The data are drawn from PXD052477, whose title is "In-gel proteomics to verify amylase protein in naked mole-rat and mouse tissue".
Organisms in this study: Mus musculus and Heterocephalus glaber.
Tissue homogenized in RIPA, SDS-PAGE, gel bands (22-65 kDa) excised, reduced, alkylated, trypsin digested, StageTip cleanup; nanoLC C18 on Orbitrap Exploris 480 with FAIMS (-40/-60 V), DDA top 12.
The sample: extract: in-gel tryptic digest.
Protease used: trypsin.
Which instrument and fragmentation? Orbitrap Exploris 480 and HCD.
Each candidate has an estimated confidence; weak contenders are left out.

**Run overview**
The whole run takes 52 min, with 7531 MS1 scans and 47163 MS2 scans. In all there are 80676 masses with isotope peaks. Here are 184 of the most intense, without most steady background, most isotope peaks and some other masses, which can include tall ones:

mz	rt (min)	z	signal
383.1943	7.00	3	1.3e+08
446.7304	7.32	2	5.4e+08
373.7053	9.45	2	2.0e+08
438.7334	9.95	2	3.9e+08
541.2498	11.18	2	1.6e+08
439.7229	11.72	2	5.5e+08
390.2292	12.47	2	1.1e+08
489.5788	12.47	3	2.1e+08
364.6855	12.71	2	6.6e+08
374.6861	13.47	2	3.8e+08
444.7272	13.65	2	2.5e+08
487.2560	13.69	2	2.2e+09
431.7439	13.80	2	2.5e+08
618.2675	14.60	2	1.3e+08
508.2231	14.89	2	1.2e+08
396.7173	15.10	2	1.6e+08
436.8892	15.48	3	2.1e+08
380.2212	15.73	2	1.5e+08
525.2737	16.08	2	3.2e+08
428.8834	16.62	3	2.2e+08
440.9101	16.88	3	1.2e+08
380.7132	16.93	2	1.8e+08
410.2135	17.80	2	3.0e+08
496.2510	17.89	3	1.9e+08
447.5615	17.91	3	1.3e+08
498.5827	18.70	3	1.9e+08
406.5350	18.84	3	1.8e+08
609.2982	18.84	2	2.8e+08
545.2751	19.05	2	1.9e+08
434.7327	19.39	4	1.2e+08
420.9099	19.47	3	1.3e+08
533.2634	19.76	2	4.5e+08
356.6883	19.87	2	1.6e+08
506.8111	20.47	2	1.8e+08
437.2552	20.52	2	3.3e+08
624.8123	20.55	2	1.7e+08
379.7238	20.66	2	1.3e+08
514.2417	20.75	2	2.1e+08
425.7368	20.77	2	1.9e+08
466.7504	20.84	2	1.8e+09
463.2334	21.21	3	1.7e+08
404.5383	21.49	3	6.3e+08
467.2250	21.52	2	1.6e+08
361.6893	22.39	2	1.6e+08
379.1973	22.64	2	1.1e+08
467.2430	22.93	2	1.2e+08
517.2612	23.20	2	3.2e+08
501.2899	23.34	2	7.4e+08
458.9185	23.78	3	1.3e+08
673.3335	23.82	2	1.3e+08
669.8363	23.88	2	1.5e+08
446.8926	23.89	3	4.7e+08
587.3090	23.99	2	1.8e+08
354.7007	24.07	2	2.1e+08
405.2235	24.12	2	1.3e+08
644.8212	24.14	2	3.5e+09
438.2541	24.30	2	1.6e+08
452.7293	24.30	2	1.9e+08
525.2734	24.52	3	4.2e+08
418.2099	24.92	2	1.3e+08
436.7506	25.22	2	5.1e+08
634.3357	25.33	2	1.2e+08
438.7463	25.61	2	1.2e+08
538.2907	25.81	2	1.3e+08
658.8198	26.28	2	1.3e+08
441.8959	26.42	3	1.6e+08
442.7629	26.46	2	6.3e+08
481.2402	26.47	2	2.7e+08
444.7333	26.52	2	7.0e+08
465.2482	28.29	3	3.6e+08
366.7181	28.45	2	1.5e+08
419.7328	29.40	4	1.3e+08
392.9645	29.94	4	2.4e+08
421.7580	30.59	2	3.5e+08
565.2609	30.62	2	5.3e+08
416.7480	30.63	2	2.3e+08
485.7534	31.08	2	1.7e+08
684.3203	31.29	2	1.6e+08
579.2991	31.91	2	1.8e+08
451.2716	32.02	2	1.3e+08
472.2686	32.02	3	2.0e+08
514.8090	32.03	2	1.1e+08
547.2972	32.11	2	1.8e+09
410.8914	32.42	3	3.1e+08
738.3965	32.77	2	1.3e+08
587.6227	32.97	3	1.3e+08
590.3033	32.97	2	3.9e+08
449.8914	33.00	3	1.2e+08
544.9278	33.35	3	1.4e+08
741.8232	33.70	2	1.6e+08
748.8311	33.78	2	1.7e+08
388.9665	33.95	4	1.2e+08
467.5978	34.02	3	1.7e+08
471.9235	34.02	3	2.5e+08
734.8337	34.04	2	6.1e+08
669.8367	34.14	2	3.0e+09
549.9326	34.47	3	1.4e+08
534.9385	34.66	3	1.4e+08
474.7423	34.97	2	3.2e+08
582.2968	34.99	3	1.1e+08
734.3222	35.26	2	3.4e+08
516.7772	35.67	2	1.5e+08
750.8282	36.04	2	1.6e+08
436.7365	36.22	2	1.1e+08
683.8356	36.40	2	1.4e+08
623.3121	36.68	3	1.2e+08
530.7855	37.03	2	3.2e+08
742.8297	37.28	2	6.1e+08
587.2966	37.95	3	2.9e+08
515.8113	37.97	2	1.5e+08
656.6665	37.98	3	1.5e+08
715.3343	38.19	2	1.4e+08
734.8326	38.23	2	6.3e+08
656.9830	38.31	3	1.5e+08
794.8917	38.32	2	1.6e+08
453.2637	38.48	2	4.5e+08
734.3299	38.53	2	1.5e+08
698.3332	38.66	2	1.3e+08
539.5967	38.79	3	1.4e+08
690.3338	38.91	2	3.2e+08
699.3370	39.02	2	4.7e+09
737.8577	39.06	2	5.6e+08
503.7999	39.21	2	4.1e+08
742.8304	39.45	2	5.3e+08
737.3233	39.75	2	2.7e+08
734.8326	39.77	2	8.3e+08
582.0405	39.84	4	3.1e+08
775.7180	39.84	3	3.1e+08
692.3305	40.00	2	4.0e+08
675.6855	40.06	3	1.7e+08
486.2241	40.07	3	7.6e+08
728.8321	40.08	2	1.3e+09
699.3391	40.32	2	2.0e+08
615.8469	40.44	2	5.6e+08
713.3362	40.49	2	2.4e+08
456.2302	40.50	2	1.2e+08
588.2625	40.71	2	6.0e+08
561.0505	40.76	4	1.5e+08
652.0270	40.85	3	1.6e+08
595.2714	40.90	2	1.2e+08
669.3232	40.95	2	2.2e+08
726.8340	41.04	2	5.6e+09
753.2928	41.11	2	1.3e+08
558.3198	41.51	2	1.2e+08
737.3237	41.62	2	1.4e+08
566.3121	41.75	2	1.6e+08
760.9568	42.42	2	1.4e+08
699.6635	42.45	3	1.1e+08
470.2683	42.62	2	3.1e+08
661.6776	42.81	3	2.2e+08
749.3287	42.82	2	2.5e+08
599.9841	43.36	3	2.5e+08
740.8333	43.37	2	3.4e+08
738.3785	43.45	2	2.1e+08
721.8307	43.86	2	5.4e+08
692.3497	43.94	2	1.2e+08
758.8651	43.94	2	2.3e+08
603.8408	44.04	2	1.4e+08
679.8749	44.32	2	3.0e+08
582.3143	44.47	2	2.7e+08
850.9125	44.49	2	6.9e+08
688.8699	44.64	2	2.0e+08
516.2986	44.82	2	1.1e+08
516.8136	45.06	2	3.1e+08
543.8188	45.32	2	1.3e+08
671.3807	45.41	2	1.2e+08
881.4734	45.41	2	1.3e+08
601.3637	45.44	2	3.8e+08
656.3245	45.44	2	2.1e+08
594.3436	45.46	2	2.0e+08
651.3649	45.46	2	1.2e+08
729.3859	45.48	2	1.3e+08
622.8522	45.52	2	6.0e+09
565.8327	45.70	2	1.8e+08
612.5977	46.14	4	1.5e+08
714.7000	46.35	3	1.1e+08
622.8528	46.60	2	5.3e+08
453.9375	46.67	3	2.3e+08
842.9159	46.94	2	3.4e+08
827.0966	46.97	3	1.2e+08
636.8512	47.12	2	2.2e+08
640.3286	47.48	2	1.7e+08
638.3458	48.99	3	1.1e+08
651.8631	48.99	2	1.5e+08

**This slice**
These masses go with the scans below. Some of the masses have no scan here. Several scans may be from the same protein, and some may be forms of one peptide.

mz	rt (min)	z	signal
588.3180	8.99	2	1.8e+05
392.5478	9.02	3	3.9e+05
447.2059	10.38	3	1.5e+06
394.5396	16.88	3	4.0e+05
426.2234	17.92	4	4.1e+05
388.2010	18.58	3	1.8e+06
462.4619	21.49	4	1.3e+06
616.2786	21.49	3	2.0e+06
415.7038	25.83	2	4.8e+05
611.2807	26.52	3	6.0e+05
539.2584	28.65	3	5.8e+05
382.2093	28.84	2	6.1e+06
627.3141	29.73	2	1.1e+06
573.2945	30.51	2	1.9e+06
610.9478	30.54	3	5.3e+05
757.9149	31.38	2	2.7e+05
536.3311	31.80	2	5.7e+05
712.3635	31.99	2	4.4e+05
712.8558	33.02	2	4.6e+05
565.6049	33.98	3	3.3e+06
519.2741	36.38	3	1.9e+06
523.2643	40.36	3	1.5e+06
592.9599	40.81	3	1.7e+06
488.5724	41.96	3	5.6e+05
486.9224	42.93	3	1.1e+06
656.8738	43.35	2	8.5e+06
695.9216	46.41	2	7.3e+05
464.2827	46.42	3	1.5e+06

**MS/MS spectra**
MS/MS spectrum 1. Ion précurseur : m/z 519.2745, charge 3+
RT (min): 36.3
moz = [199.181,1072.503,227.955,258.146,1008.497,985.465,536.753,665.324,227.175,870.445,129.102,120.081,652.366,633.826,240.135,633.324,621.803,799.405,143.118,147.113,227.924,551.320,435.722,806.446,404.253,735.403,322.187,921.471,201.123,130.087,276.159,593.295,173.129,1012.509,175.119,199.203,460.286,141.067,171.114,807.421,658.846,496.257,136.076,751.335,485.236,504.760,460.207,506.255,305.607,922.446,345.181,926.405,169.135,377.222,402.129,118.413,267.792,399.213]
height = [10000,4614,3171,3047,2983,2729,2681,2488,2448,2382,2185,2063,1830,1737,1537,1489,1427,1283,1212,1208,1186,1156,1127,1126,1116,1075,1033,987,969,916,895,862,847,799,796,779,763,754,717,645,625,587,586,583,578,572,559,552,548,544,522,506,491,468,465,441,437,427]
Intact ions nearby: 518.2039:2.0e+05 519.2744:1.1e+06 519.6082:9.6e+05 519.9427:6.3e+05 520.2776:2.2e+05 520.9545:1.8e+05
Best candidate: LLSGLSDAM[Oxidation]TFKEK
Posterior probability: 99%
Source protein: glucuronosyltransferase (LOC101700403, A0AAX6Q8V1, Heterocephalus glaber)
Peak annotations: 120.08 immonium F | 129.10 y1-H2O | 130.09 y1-NH3 | 143.12 int. GL-CO | 147.11 y1 | 171.11 int. GL | 173.13 int. LS-CO | 199.18 a2 | 201.12 int. LS | 227.18 b2 | 258.15 y2-H2O | 276.16 y2 | 377.22 int. TFK | 404.25 y3 | 435.72 y7²⁺ | 536.75 y9²⁺ | 551.32 y4 | 593.30 y10²⁺ | 621.80 y11²⁺ | 633.32 y12-CH4SO²⁺ | 633.83 y12-CH4SO²⁺ isotope | 652.37 y5 | 665.32 y12²⁺ | 735.40 y6-CH4SO | 799.41 y6 | 806.45 y7-CH4SO | 870.45 y7 | 921.47 y8-CH4SO | 985.47 y8 | 1008.50 y9-CH4SO | 1072.50 y9

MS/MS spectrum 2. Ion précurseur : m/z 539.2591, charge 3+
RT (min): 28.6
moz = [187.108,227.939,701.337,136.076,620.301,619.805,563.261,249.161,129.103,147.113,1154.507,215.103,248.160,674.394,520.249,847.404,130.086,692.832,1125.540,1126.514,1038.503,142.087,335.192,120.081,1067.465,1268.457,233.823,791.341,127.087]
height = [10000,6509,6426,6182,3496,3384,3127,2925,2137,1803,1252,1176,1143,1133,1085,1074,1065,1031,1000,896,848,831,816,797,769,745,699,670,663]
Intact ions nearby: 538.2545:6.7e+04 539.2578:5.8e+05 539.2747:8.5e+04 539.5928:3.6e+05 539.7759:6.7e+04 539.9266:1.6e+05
Best candidate: DVYLSPRDDGYSTK
Posterior probability: 99%
Source protein: RNA-binding motif protein, X chromosome (Rbmx, Q9WV02, Mus musculus) (or a close relative)
Peak annotations: 129.10 y1-H2O | 130.09 y1-NH3 | 136.08 immonium Y | 147.11 y1 | 187.11 a2 | 215.10 b2 | 248.16 y2 | 335.19 y3 | 563.26 y10²⁺ | 619.81 y11²⁺ | 620.30 y11²⁺ isotope | 692.83 y12-NH3²⁺ | 701.34 y12²⁺ | 1038.50 y9 | 1125.54 y10

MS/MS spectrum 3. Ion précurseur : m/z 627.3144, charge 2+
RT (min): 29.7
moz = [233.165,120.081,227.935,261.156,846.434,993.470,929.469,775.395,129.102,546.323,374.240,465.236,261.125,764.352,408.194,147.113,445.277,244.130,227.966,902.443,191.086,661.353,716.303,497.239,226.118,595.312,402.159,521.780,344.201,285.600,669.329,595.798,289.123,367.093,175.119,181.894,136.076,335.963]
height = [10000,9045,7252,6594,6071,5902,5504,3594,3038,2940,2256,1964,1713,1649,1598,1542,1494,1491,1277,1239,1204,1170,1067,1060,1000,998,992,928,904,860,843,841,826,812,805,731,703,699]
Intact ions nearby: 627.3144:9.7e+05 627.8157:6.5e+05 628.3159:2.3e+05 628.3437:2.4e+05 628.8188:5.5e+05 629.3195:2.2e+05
Best candidate: FLM[Oxidation]ANDTAINK
Posterior probability: 99%
Source protein: unspecific monooxygenase (GW7_17486, G5AW16, Heterocephalus glaber)
Peak annotations: 120.08 immonium F | 129.10 y1-H2O | 147.11 y1 | 233.17 a2 | 244.13 y2-NH3 | 261.13 int. LM[Oxidation] | 261.16 b2 | 374.24 y3 | 402.16 int. ANDT | 408.19 b3 | 445.28 y4 | 465.24 y9-CH4SO²⁺ | 497.24 y9²⁺ | 546.32 y5 | 595.31 precursor-CH4SO²⁺ | 661.35 y6 | 775.40 y7 | 846.43 y8 | 929.47 y9-CH4SO | 993.47 b9

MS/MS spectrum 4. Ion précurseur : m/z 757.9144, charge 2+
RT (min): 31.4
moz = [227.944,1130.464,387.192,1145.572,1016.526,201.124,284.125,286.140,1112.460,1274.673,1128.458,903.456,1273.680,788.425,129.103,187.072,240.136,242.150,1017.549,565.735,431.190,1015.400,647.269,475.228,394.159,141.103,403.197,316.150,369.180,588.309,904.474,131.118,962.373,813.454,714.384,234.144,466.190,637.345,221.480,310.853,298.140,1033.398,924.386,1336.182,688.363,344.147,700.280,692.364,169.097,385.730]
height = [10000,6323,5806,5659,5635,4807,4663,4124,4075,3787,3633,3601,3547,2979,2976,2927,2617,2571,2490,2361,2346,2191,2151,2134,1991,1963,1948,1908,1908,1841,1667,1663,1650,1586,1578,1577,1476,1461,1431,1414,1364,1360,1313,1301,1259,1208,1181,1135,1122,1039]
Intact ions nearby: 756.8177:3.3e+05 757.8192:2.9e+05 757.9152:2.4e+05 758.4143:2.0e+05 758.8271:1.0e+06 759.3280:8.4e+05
Best candidate: IQKELDTVIGQDR
Posterior probability: 99%
Source protein: unspecific monooxygenase (GW7_17486, G5AW16, Heterocephalus glaber)
Peak annotations: 242.15 b2 | 298.14 int. DTV-H2O | 316.15 int. DTV | 475.23 y4 | 588.31 y5 | 637.35 y11²⁺ | 692.36 y12-H2O²⁺ | 788.43 y7 | 903.46 y8 | 1016.53 y9 | 1145.57 y10 | 1273.68 y11 | 1274.67 y11 isotope

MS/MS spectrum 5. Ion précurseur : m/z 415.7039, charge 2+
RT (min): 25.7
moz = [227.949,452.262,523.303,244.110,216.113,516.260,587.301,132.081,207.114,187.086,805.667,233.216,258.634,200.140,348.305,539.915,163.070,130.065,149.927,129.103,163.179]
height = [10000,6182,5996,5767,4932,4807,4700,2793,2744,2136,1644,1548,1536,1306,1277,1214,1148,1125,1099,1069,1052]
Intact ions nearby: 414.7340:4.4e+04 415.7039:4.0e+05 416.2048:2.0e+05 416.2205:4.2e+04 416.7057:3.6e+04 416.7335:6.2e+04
Best candidate: GWAPM[Oxidation]RP
Posterior probability: 90%
Source protein: unspecific monooxygenase (GW7_17486, G5AW16, Heterocephalus glaber)
Peak annotations: 216.11 a2 | 244.11 b2 | 258.63 y4²⁺ | 452.26 y4-CH4SO | 516.26 y4 | 587.30 y5

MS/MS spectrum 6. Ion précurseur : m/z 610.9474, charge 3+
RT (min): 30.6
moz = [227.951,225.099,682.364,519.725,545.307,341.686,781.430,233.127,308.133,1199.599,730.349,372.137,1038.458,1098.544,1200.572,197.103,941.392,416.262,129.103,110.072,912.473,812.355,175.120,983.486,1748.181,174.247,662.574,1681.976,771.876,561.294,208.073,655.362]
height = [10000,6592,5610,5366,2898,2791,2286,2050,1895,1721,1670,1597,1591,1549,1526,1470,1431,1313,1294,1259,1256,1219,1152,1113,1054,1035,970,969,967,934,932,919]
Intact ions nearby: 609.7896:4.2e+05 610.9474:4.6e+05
Best candidate: SHM[Oxidation]PYTDAMVHEIQR
Posterior probability: 99%
Source protein: unspecific monooxygenase (LOC101708592, G5B2T0, Heterocephalus glaber)
Peak annotations: 110.07 immonium H | 175.12 y1 | 197.10 a2 | 225.10 b2 | 341.69 y5²⁺ | 372.14 b3 | 416.26 y3 | 545.31 y4 | 682.36 y5 | 730.35 y12²⁺ | 781.43 y6 | 912.47 y7 | 1098.54 y9 | 1199.60 y10

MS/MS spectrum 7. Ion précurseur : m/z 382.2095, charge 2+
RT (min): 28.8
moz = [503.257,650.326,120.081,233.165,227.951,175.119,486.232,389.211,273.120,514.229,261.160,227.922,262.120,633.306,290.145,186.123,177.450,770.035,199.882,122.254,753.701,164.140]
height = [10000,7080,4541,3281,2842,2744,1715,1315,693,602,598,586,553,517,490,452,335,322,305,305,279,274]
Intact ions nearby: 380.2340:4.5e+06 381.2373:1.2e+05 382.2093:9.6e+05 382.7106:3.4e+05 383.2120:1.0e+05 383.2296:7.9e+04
Best candidate: IFGANKN
Posterior probability: 95%
Source protein: Protein disulfide-isomerase A6 (Pdia6, Q922R8, Mus musculus)
Peak annotations: 120.08 immonium F | 233.17 a2 | 261.16 b2 | 389.21 b4 | 486.23 b5-NH3 | 503.26 b5 | 633.31 y6-NH3 | 650.33 y6

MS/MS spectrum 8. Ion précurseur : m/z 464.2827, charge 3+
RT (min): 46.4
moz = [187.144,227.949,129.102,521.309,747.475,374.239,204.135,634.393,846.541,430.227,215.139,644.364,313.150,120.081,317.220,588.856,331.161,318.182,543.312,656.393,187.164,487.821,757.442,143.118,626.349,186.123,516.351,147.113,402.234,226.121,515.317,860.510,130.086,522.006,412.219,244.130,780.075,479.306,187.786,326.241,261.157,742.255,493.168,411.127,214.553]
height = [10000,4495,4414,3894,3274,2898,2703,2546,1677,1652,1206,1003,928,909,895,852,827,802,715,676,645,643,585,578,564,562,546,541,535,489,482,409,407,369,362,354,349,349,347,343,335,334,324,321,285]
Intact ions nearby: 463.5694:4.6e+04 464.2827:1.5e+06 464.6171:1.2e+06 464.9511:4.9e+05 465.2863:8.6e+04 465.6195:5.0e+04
Best candidate: TLSDKVLLFGLGK
Posterior probability: 99%
Source protein: unspecific monooxygenase (GW7_17486, G5AW16, Heterocephalus glaber)
Peak annotations: 120.08 immonium F | 129.10 y1-H2O | 130.09 y1-NH3 | 147.11 y1 | 186.12 y2-H2O | 187.14 a2 | 204.14 y2 | 215.14 b2 | 244.13 int. DK | 261.16 y5²⁺ | 313.15 int. SDK-H2O | 317.22 y3 | 318.18 int. LFG | 326.24 int. VLL | 331.16 int. SDK | 374.24 y4 | 430.23 int. SDKV | 479.31 y9-NH3²⁺ | 487.82 y9²⁺ | 521.31 y5 | 588.86 y11²⁺ | 626.35 b6-H2O | 634.39 y6 | 644.36 b6 | 747.48 y7 | 757.44 b7 | 846.54 y8

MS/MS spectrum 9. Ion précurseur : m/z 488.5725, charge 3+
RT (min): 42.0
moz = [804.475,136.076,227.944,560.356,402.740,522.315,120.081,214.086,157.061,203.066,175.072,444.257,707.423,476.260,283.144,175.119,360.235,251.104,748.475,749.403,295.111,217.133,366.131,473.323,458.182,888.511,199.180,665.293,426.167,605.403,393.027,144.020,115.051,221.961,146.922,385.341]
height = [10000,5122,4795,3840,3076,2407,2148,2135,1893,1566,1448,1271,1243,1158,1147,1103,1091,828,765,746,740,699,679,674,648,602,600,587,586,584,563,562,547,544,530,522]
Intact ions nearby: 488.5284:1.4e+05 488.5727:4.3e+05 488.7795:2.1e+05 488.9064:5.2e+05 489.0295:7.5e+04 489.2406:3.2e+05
Best candidate: SDYFM[Oxidation]PFSIGKR
Posterior probability: 99%
Source protein: unspecific monooxygenase (LOC101708592, G5B2T0, Heterocephalus glaber)
Peak annotations: 120.08 immonium F | 136.08 immonium Y | 175.07 a2 | 175.12 y1 | 203.07 b2 | 295.11 int. FM[Oxidation] | 360.24 y3 | 366.13 b3 | 402.74 y7²⁺ | 426.17 int. DYF | 444.26 y8-CH4SO²⁺ | 473.32 y4 | 476.26 y8²⁺ | 560.36 y5 | 707.42 y6 | 804.48 y7

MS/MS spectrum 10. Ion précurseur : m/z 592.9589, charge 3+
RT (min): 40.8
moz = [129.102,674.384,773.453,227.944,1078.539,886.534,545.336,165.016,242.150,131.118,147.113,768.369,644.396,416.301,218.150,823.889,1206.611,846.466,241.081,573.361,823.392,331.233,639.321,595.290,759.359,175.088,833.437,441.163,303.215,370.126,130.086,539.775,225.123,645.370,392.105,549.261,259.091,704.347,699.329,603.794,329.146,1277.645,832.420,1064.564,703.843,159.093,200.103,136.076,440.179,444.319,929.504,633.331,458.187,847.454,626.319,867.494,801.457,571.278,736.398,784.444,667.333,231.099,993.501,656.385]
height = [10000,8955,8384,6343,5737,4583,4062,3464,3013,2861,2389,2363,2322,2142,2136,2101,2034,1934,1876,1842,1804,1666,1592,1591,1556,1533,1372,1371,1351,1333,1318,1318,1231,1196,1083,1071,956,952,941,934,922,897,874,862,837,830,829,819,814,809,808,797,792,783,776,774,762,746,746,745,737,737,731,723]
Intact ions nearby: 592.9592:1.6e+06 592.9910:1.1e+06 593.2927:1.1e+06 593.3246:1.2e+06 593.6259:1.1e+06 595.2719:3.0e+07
Best candidate: IQEEAC[Carbamidomethyl]C[Carbamidomethyl]LVEELRK
Posterior probability: 99%
Source protein: unspecific monooxygenase (LOC101708592, G5B2T0, Heterocephalus glaber)
Peak annotations: 129.10 y1-H2O | 130.09 y1-NH3 | 147.11 y1 | 225.12 b2-NH3 | 231.10 int. EE-CO | 241.08 int. EE-H2O | 242.15 b2 | 259.09 int. EE | 303.22 y2 | 392.11 int. AC[Carbamidomethyl]C[Carbamidomethyl] | 416.30 y3 | 458.19 int. QEEA | 545.34 y4 | 571.28 b5 | 595.29 y9-NH3²⁺ | 603.79 y9²⁺ | 639.32 y10²⁺ | 656.39 y5-H2O | 674.38 y5 | 703.84 y11²⁺ | 704.35 y11²⁺ isotope | 759.36 y12-H2O²⁺ | 768.37 y12²⁺ | 773.45 y6 | 823.39 y13-H2O²⁺ | 823.89 y13-NH3²⁺ | 886.53 y7 | 1206.61 y9 | 1277.65 y10

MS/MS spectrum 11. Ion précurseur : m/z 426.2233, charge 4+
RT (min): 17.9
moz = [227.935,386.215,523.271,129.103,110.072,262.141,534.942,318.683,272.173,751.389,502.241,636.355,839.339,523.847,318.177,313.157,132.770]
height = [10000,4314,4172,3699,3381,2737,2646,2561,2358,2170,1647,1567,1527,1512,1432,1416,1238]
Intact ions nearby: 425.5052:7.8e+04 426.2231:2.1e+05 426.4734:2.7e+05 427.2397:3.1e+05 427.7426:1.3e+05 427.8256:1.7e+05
Best candidate: VKEHQESLDIHNPR
Posterior probability: 90%
Source protein: unspecific monooxygenase (LOC101708592, G5B2T0, Heterocephalus glaber)
Peak annotations: 110.07 immonium H | 262.14 y4²⁺ | 272.17 y2 | 318.68 y5²⁺ | 386.22 y3 | 523.27 y4 | 534.94 y13³⁺ | 636.36 y5 | 751.39 y6

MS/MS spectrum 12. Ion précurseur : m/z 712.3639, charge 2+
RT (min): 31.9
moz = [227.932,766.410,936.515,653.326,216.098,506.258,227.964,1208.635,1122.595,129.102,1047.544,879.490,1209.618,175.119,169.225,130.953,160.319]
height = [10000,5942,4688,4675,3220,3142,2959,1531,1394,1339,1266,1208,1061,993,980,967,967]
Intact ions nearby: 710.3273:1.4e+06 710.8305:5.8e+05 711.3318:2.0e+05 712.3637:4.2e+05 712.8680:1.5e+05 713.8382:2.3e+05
Best candidate: TNSGQGIIFSNGTK
Posterior probability: 90%
Source protein: unspecific monooxygenase (LOC101708592, G5B2T0, Heterocephalus glaber)
Peak annotations: 129.10 y1-H2O | 216.10 b2 | 506.26 y5 | 653.33 y6 | 766.41 y7 | 879.49 y8 | 936.52 y9 | 1047.54 y10-NH3 | 1208.64 y12

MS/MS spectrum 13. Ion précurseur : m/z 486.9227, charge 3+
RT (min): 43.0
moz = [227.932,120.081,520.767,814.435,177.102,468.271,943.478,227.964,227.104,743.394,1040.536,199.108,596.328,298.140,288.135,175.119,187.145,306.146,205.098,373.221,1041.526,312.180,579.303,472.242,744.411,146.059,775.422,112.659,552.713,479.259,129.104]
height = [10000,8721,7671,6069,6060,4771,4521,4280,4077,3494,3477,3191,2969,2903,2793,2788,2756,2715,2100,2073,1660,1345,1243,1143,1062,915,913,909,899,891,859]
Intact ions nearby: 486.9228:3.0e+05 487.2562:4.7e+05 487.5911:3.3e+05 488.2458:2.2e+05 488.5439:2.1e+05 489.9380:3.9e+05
Best candidate: GFTIPEAFQGVHR
Posterior probability: 99%
Source protein: Chloride intracellular channel protein (CLIC1, A0A0N8EUW0, Heterocephalus glaber)
Peak annotations: 120.08 immonium F | 175.12 y1 | 177.10 a2 | 199.11 int. PE-CO | 205.10 b2 | 227.10 int. PE | 288.14 b3-H2O | 298.14 int. PEA | 306.15 b3 | 312.18 y2 | 468.27 y4 | 472.24 y8²⁺ | 520.77 y9²⁺ | 579.30 y5-NH3 | 596.33 y5 | 743.39 y6 | 814.44 y7 | 943.48 y8 | 1040.54 y9

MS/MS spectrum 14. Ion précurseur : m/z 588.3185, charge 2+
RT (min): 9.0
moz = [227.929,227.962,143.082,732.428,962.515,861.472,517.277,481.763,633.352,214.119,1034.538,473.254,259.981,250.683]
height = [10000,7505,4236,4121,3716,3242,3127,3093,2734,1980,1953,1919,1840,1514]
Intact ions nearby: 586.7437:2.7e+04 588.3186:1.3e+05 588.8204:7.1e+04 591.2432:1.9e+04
Best candidate: AAATEVKEQTK
Posterior probability: 99%
Source protein: Protein disulfide-isomerase A6 (Pdia6, Q922R8, Mus musculus)
Peak annotations: 143.08 b2 | 214.12 b3 | 473.25 y8-NH3²⁺ | 481.76 y8²⁺ | 517.28 y9²⁺ | 633.35 y5 | 732.43 y6 | 861.47 y7 | 962.52 y8

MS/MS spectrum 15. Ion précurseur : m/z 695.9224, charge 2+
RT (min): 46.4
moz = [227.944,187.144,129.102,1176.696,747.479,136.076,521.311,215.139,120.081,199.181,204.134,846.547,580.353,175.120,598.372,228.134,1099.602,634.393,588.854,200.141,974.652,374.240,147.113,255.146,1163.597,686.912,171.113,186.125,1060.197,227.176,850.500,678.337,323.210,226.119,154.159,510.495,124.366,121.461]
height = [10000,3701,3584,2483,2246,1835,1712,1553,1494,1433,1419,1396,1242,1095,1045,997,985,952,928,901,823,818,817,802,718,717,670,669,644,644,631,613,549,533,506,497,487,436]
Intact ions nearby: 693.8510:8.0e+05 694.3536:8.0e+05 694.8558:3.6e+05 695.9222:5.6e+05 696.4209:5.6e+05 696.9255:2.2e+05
The same neutral mass as scan 8, at another charge and at about the same time. The peaks in common include that scan's y1, y2, y4, y5, y6, y7, y8 and y11²⁺.
Best candidate: TLSDKVLLFGLGK
Posterior probability: 99%
Source protein: unspecific monooxygenase (GW7_17486, G5AW16, Heterocephalus glaber)
Peak annotations: 120.08 immonium F | 129.10 y1-H2O | 147.11 y1 | 171.11 int. GL | 186.13 y2-H2O | 187.14 a2 | 199.18 int. LL-CO | 204.13 y2 | 215.14 b2 | 227.18 int. LL | 228.13 int. GLG | 374.24 y4 | 521.31 y5 | 588.85 y11²⁺ | 634.39 y6 | 686.91 precursor-H2O²⁺ | 747.48 y7 | 846.55 y8 | 1176.70 y11

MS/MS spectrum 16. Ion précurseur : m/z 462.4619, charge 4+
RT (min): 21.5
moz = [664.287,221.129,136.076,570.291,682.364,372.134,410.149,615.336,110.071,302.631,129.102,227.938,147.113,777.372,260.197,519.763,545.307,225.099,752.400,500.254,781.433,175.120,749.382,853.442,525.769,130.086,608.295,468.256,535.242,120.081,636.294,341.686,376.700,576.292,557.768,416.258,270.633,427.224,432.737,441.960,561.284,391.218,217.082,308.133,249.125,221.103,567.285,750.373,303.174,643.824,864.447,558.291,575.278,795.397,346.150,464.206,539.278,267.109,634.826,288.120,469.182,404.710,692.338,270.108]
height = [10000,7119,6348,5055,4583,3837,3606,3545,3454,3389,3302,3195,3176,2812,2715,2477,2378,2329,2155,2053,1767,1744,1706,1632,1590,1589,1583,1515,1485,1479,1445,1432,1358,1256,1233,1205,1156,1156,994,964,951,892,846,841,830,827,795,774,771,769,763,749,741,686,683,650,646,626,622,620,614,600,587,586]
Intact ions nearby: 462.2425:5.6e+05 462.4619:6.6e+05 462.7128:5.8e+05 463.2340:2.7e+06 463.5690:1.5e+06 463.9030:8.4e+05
Compared with scan 6, the neutral mass is about 16.00 Da heavier. Recurring here: that scan's b2, b3, y1, y3, y4, y5, y5²⁺ and y6.
Best candidate: SHM[Oxidation]PYTDAM[Oxidation]VHEIQR
Posterior probability: 99%
Source protein: unspecific monooxygenase (LOC101708592, G5B2T0, Heterocephalus glaber)
Peak annotations: 110.07 immonium H | 136.08 immonium Y | 175.12 y1 | 225.10 b2 | 270.11 int. TDA-H2O | 288.12 int. TDA | 303.17 y2 | 308.13 b3-CH4SO | 341.69 y5²⁺ | 372.13 b3 | 391.22 y6²⁺ | 416.26 y3 | 468.26 y8-CH4SO²⁺ | 469.18 b4 | 500.25 y8²⁺ | 525.77 y9-CH4SO²⁺ | 545.31 y4 | 557.77 y9²⁺ | 576.29 y10-CH4SO²⁺ | 608.30 y10²⁺ | 682.36 y5 | 781.43 y6

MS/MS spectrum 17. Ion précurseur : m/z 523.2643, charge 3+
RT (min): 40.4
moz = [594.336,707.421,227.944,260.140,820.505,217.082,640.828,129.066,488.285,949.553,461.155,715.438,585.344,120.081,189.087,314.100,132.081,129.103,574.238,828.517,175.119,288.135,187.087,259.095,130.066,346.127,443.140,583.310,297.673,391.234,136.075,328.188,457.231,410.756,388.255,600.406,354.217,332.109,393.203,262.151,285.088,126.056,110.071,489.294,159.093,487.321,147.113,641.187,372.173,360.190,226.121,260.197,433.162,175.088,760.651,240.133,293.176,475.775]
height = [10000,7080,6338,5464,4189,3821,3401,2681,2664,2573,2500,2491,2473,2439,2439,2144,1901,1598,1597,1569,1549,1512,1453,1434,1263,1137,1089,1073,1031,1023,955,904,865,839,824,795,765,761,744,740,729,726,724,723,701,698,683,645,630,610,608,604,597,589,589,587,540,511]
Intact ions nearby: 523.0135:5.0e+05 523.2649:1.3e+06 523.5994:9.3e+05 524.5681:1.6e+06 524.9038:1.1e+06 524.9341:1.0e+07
Best candidate: TWDSEELLAGYKR
Posterior probability: 99%
Source protein: Asparagine--tRNA ligase, cytoplasmic (GW7_03772, G5BCD2, Heterocephalus glaber)
Peak annotations: 129.07 int. AG | 136.08 immonium Y | 159.09 immonium W | 175.12 y1 | 189.09 int. SE-CO | 217.08 int. SE | 259.10 int. EE | 260.14 a2 | 262.15 y4²⁺ | 288.14 b2 | 297.67 y5²⁺ | 314.10 int. DSE-H2O | 332.11 int. DSE | 346.13 int. SEE | 354.22 y6²⁺ | 410.76 y7²⁺ | 461.16 int. DSEE | 583.31 y10²⁺ | 594.34 y5 | 640.83 y11²⁺ | 707.42 y6 | 820.51 y7 | 949.55 y8

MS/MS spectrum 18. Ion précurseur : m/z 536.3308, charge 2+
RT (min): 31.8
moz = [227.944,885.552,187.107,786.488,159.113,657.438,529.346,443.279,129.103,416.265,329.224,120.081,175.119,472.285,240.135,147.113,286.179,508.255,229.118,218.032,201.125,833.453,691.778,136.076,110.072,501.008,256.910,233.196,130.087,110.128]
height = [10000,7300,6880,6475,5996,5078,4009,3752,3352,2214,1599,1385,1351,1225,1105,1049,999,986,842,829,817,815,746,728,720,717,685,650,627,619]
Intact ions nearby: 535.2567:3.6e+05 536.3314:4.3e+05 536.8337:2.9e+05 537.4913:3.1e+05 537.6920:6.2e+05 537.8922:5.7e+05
Best candidate: SVVEKLIQR
Posterior probability: 99%
Source protein: glucuronosyltransferase (LOC101700403, A0AAX6Q8V1, Heterocephalus glaber)
Peak annotations: 159.11 a2 | 175.12 y1 | 187.11 b2 | 201.13 int. VE-CO | 229.12 int. VE | 286.18 b3 | 329.22 y5²⁺ | 416.27 y3 | 443.28 y7²⁺ | 529.35 y4 | 657.44 y5 | 786.49 y6 | 885.55 y7

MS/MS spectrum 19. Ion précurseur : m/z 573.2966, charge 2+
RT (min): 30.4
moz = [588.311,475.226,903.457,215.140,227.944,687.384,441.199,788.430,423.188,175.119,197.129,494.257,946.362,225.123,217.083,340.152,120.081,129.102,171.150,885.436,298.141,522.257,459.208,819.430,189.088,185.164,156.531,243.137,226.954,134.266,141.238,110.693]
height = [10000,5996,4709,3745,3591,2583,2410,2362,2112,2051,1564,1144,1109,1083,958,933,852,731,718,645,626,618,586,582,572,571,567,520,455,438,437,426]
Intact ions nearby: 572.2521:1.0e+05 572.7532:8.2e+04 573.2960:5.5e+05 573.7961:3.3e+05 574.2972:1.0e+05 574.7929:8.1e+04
Relative to scan 4, the neutral mass is about 369.24 Da lighter. Shared peaks include that scan's y4, y5, y7 and y8.
Best candidate: ELDTVIGQDR
Posterior probability: 99%
Source protein: unspecific monooxygenase (GW7_17486, G5AW16, Heterocephalus glaber)
Peak annotations: 175.12 y1 | 189.09 int. DT-CO | 215.14 a2 | 217.08 int. DT | 225.12 b2-H2O | 243.14 b2 | 340.15 b3-H2O | 441.20 b4-H2O | 459.21 b4 | 475.23 y4 | 588.31 y5 | 687.38 y6 | 788.43 y7 | 885.44 y8-H2O | 903.46 y8

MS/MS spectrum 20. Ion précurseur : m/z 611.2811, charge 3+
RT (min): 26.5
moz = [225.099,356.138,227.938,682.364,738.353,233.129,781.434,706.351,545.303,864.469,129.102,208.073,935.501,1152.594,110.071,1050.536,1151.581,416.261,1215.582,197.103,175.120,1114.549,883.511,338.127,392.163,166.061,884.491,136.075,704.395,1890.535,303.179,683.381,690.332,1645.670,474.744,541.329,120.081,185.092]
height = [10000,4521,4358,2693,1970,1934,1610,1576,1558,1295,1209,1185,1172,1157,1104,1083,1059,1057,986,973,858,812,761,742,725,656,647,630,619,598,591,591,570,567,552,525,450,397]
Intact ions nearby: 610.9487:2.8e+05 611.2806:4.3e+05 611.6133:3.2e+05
Best candidate: SHMPYTDAM[Oxidation]VHEIQR isolated at M+1
Posterior probability: 99%
Source protein: unspecific monooxygenase (LOC101708592, G5B2T0, Heterocephalus glaber)
Peak annotations: 110.07 immonium H | 136.08 immonium Y | 175.12 y1 | 197.10 a2 | 225.10 b2 | 303.18 y2 | 338.13 b3-H2O | 356.14 b3 | 392.16 int. MPY | 416.26 y3 | 545.30 y4 | 682.36 y5 | 706.35 y12-CH4SO²⁺ | 738.35 y12²⁺ | 781.43 y6 | 864.47 y7-CH4SO | 1050.54 y9-CH4SO | 1151.58 y10-CH4SO | 1152.59 y10-CH4SO isotope | 1215.58 y10

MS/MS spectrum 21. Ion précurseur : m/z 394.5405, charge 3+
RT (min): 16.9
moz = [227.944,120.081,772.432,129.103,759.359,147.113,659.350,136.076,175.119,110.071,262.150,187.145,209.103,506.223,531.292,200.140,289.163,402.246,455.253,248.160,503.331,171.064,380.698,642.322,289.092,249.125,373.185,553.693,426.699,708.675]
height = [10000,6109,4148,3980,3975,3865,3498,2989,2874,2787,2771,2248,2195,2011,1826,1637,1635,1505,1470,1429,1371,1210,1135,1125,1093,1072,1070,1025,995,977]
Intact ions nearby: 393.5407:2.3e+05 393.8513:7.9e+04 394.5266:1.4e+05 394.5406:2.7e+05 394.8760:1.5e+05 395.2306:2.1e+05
Best candidate: SNAHIQELNR
Posterior probability: 99%
Source protein: Annexin (Anxa11, A0AAX6SZX6, Heterocephalus glaber)
Peak annotations: 110.07 immonium H | 175.12 y1 | 289.16 y2 | 402.25 y3 | 455.25 y7²⁺ | 531.29 y4 | 642.32 y5-NH3 | 659.35 y5 | 772.43 y6

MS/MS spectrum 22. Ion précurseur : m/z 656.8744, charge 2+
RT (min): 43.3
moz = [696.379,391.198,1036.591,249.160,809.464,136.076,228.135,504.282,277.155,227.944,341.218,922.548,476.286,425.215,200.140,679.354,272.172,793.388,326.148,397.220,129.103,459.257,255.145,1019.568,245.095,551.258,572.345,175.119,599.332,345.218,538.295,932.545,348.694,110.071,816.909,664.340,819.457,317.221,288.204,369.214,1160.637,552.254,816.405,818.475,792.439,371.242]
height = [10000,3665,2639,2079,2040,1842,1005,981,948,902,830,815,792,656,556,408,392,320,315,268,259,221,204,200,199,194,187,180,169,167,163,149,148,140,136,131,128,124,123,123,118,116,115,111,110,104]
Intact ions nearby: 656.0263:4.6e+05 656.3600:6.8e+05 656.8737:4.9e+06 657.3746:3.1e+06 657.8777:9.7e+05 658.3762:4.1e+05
Best candidate: YINLIPNNVPR
Posterior probability: 99%
Source protein: unspecific monooxygenase (LOC101708592, G5B2T0, Heterocephalus glaber)
Peak annotations: 136.08 immonium Y | 175.12 y1 | 200.14 int. IN-CO | 228.14 int. IN | 249.16 a2 | 255.15 y2-NH3 | 272.17 y2 | 277.16 b2 | 326.15 int. PNN | 341.22 int. INL | 348.69 y6²⁺ | 371.24 y3 | 391.20 b3 | 425.22 int. PNNV | 476.29 a4 | 504.28 b4 | 599.33 y5 | 679.35 y6-NH3 | 696.38 y6 | 792.44 y7-NH3 | 809.46 y7 | 922.55 y8 | 1019.57 y9-NH3 | 1036.59 y9
Further peaks fit a co-eluting peptide: HGVQELEIELQSQLSKK [z=3] - 551.26 b5 | 664.34 b6 | 793.39 b7 | 818.48 y7

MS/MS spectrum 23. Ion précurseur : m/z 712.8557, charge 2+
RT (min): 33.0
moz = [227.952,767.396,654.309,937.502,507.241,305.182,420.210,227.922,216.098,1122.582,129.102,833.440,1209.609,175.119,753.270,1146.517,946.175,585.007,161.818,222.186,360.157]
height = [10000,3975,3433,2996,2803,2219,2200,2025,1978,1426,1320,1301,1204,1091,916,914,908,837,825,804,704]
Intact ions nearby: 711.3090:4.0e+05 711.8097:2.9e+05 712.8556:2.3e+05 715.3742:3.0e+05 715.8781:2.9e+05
Against scan 12, this peptide measures about 0.98 Da heavier. Shared peaks include that scan's b2. Moved by the same mass: that scan's y5 to 507.24, y6 to 654.31, y7 to 767.40, y9 to 937.50, y12 to 1209.61.
Best candidate: TNSGQGIIFSN[Deamidated]GTK
Posterior probability: 99%
Source protein: unspecific monooxygenase (LOC101708592, G5B2T0, Heterocephalus glaber)
Peak annotations: 129.10 y1-H2O | 216.10 b2 | 305.18 y3 | 360.16 b4 | 420.21 y4 | 507.24 y5 | 654.31 y6 | 767.40 y7 | 937.50 y9 | 1122.58 y11 | 1209.61 y12

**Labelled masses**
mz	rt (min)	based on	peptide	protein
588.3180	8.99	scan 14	AAATEVKEQTK	Pdia6
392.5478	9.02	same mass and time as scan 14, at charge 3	AAATEVKEQTK	Pdia6
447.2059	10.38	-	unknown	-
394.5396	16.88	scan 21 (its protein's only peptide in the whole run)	SNAHIQELNR	Anxa11 (rests on one peptide)
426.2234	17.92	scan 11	VKEHQESLDIHNPR	unspecific monooxygenase (G5B2T0)
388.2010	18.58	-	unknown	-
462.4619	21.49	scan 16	SHM[Oxidation]PYTDAM[Oxidation]VHEIQR	unspecific monooxygenase (G5B2T0)
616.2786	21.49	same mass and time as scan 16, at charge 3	SHM[Oxidation]PYTDAM[Oxidation]VHEIQR	unspecific monooxygenase (G5B2T0)
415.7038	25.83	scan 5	GWAPM[Oxidation]RP	unspecific monooxygenase (G5AW16)
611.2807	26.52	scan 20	SHMPYTDAM[Oxidation]VHEIQR isolated at M+1	unspecific monooxygenase (G5B2T0)
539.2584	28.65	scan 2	DVYLSPRDDGYSTK	Rbmx (or a close relative)
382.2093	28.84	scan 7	IFGANKN	Pdia6
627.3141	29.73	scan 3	FLM[Oxidation]ANDTAINK	unspecific monooxygenase (G5AW16)
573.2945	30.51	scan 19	ELDTVIGQDR	unspecific monooxygenase (G5AW16)
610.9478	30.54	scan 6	SHM[Oxidation]PYTDAMVHEIQR	unspecific monooxygenase (G5B2T0)
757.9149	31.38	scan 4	IQKELDTVIGQDR	unspecific monooxygenase (G5AW16)
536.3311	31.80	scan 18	SVVEKLIQR	glucuronosyltransferase (A0AAX6Q8V1)
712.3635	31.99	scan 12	TNSGQGIIFSNGTK	unspecific monooxygenase (G5B2T0)
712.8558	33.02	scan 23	TNSGQGIIFSN[Deamidated]GTK	unspecific monooxygenase (G5B2T0)
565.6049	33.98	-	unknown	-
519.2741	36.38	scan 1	LLSGLSDAM[Oxidation]TFKEK	glucuronosyltransferase (A0AAX6Q8V1)
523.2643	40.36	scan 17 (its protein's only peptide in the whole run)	TWDSEELLAGYKR	Asparagine--tRNA ligase, cytoplasmic (G5BCD2) (rests on one peptide)
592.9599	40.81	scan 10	IQEEAC[Carbamidomethyl]C[Carbamidomethyl]LVEELRK	unspecific monooxygenase (G5B2T0)
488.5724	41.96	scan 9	SDYFM[Oxidation]PFSIGKR	unspecific monooxygenase (G5B2T0)
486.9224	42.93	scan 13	GFTIPEAFQGVHR	CLIC1
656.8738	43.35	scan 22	YINLIPNNVPR	unspecific monooxygenase (G5B2T0)
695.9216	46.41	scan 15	TLSDKVLLFGLGK	unspecific monooxygenase (G5AW16)
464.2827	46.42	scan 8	TLSDKVLLFGLGK	unspecific monooxygenase (G5AW16)

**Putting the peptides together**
- Scans 1 and 18: 2 peptides of glucuronosyltransferase (LOC101700403, A0AAX6Q8V1, Heterocephalus glaber). These scans cover residues 80-88 and 230-243 of its 333 residues.
- Scans 3, 4, 5, 8, 15 and 19: 5 peptides of unspecific monooxygenase (GW7_17486, G5AW16, Heterocephalus glaber). These scans cover residues 98-110, 158-181 and 251-257 of its 257 residues.
- Scans 6, 9, 10, 11, 12, 16, 20, 22 and 23: 6 peptides of unspecific monooxygenase (LOC101708592, G5B2T0, Heterocephalus glaber). These scans cover residues 106-119, 145-158, 248-261, 343-368 and 422-433 of its 490 residues.
- Scans 7 and 14: 2 peptides of Protein disulfide-isomerase A6 (Pdia6, Q922R8, Mus musculus). These scans cover residues 103-109 and 202-212 of its 440 residues.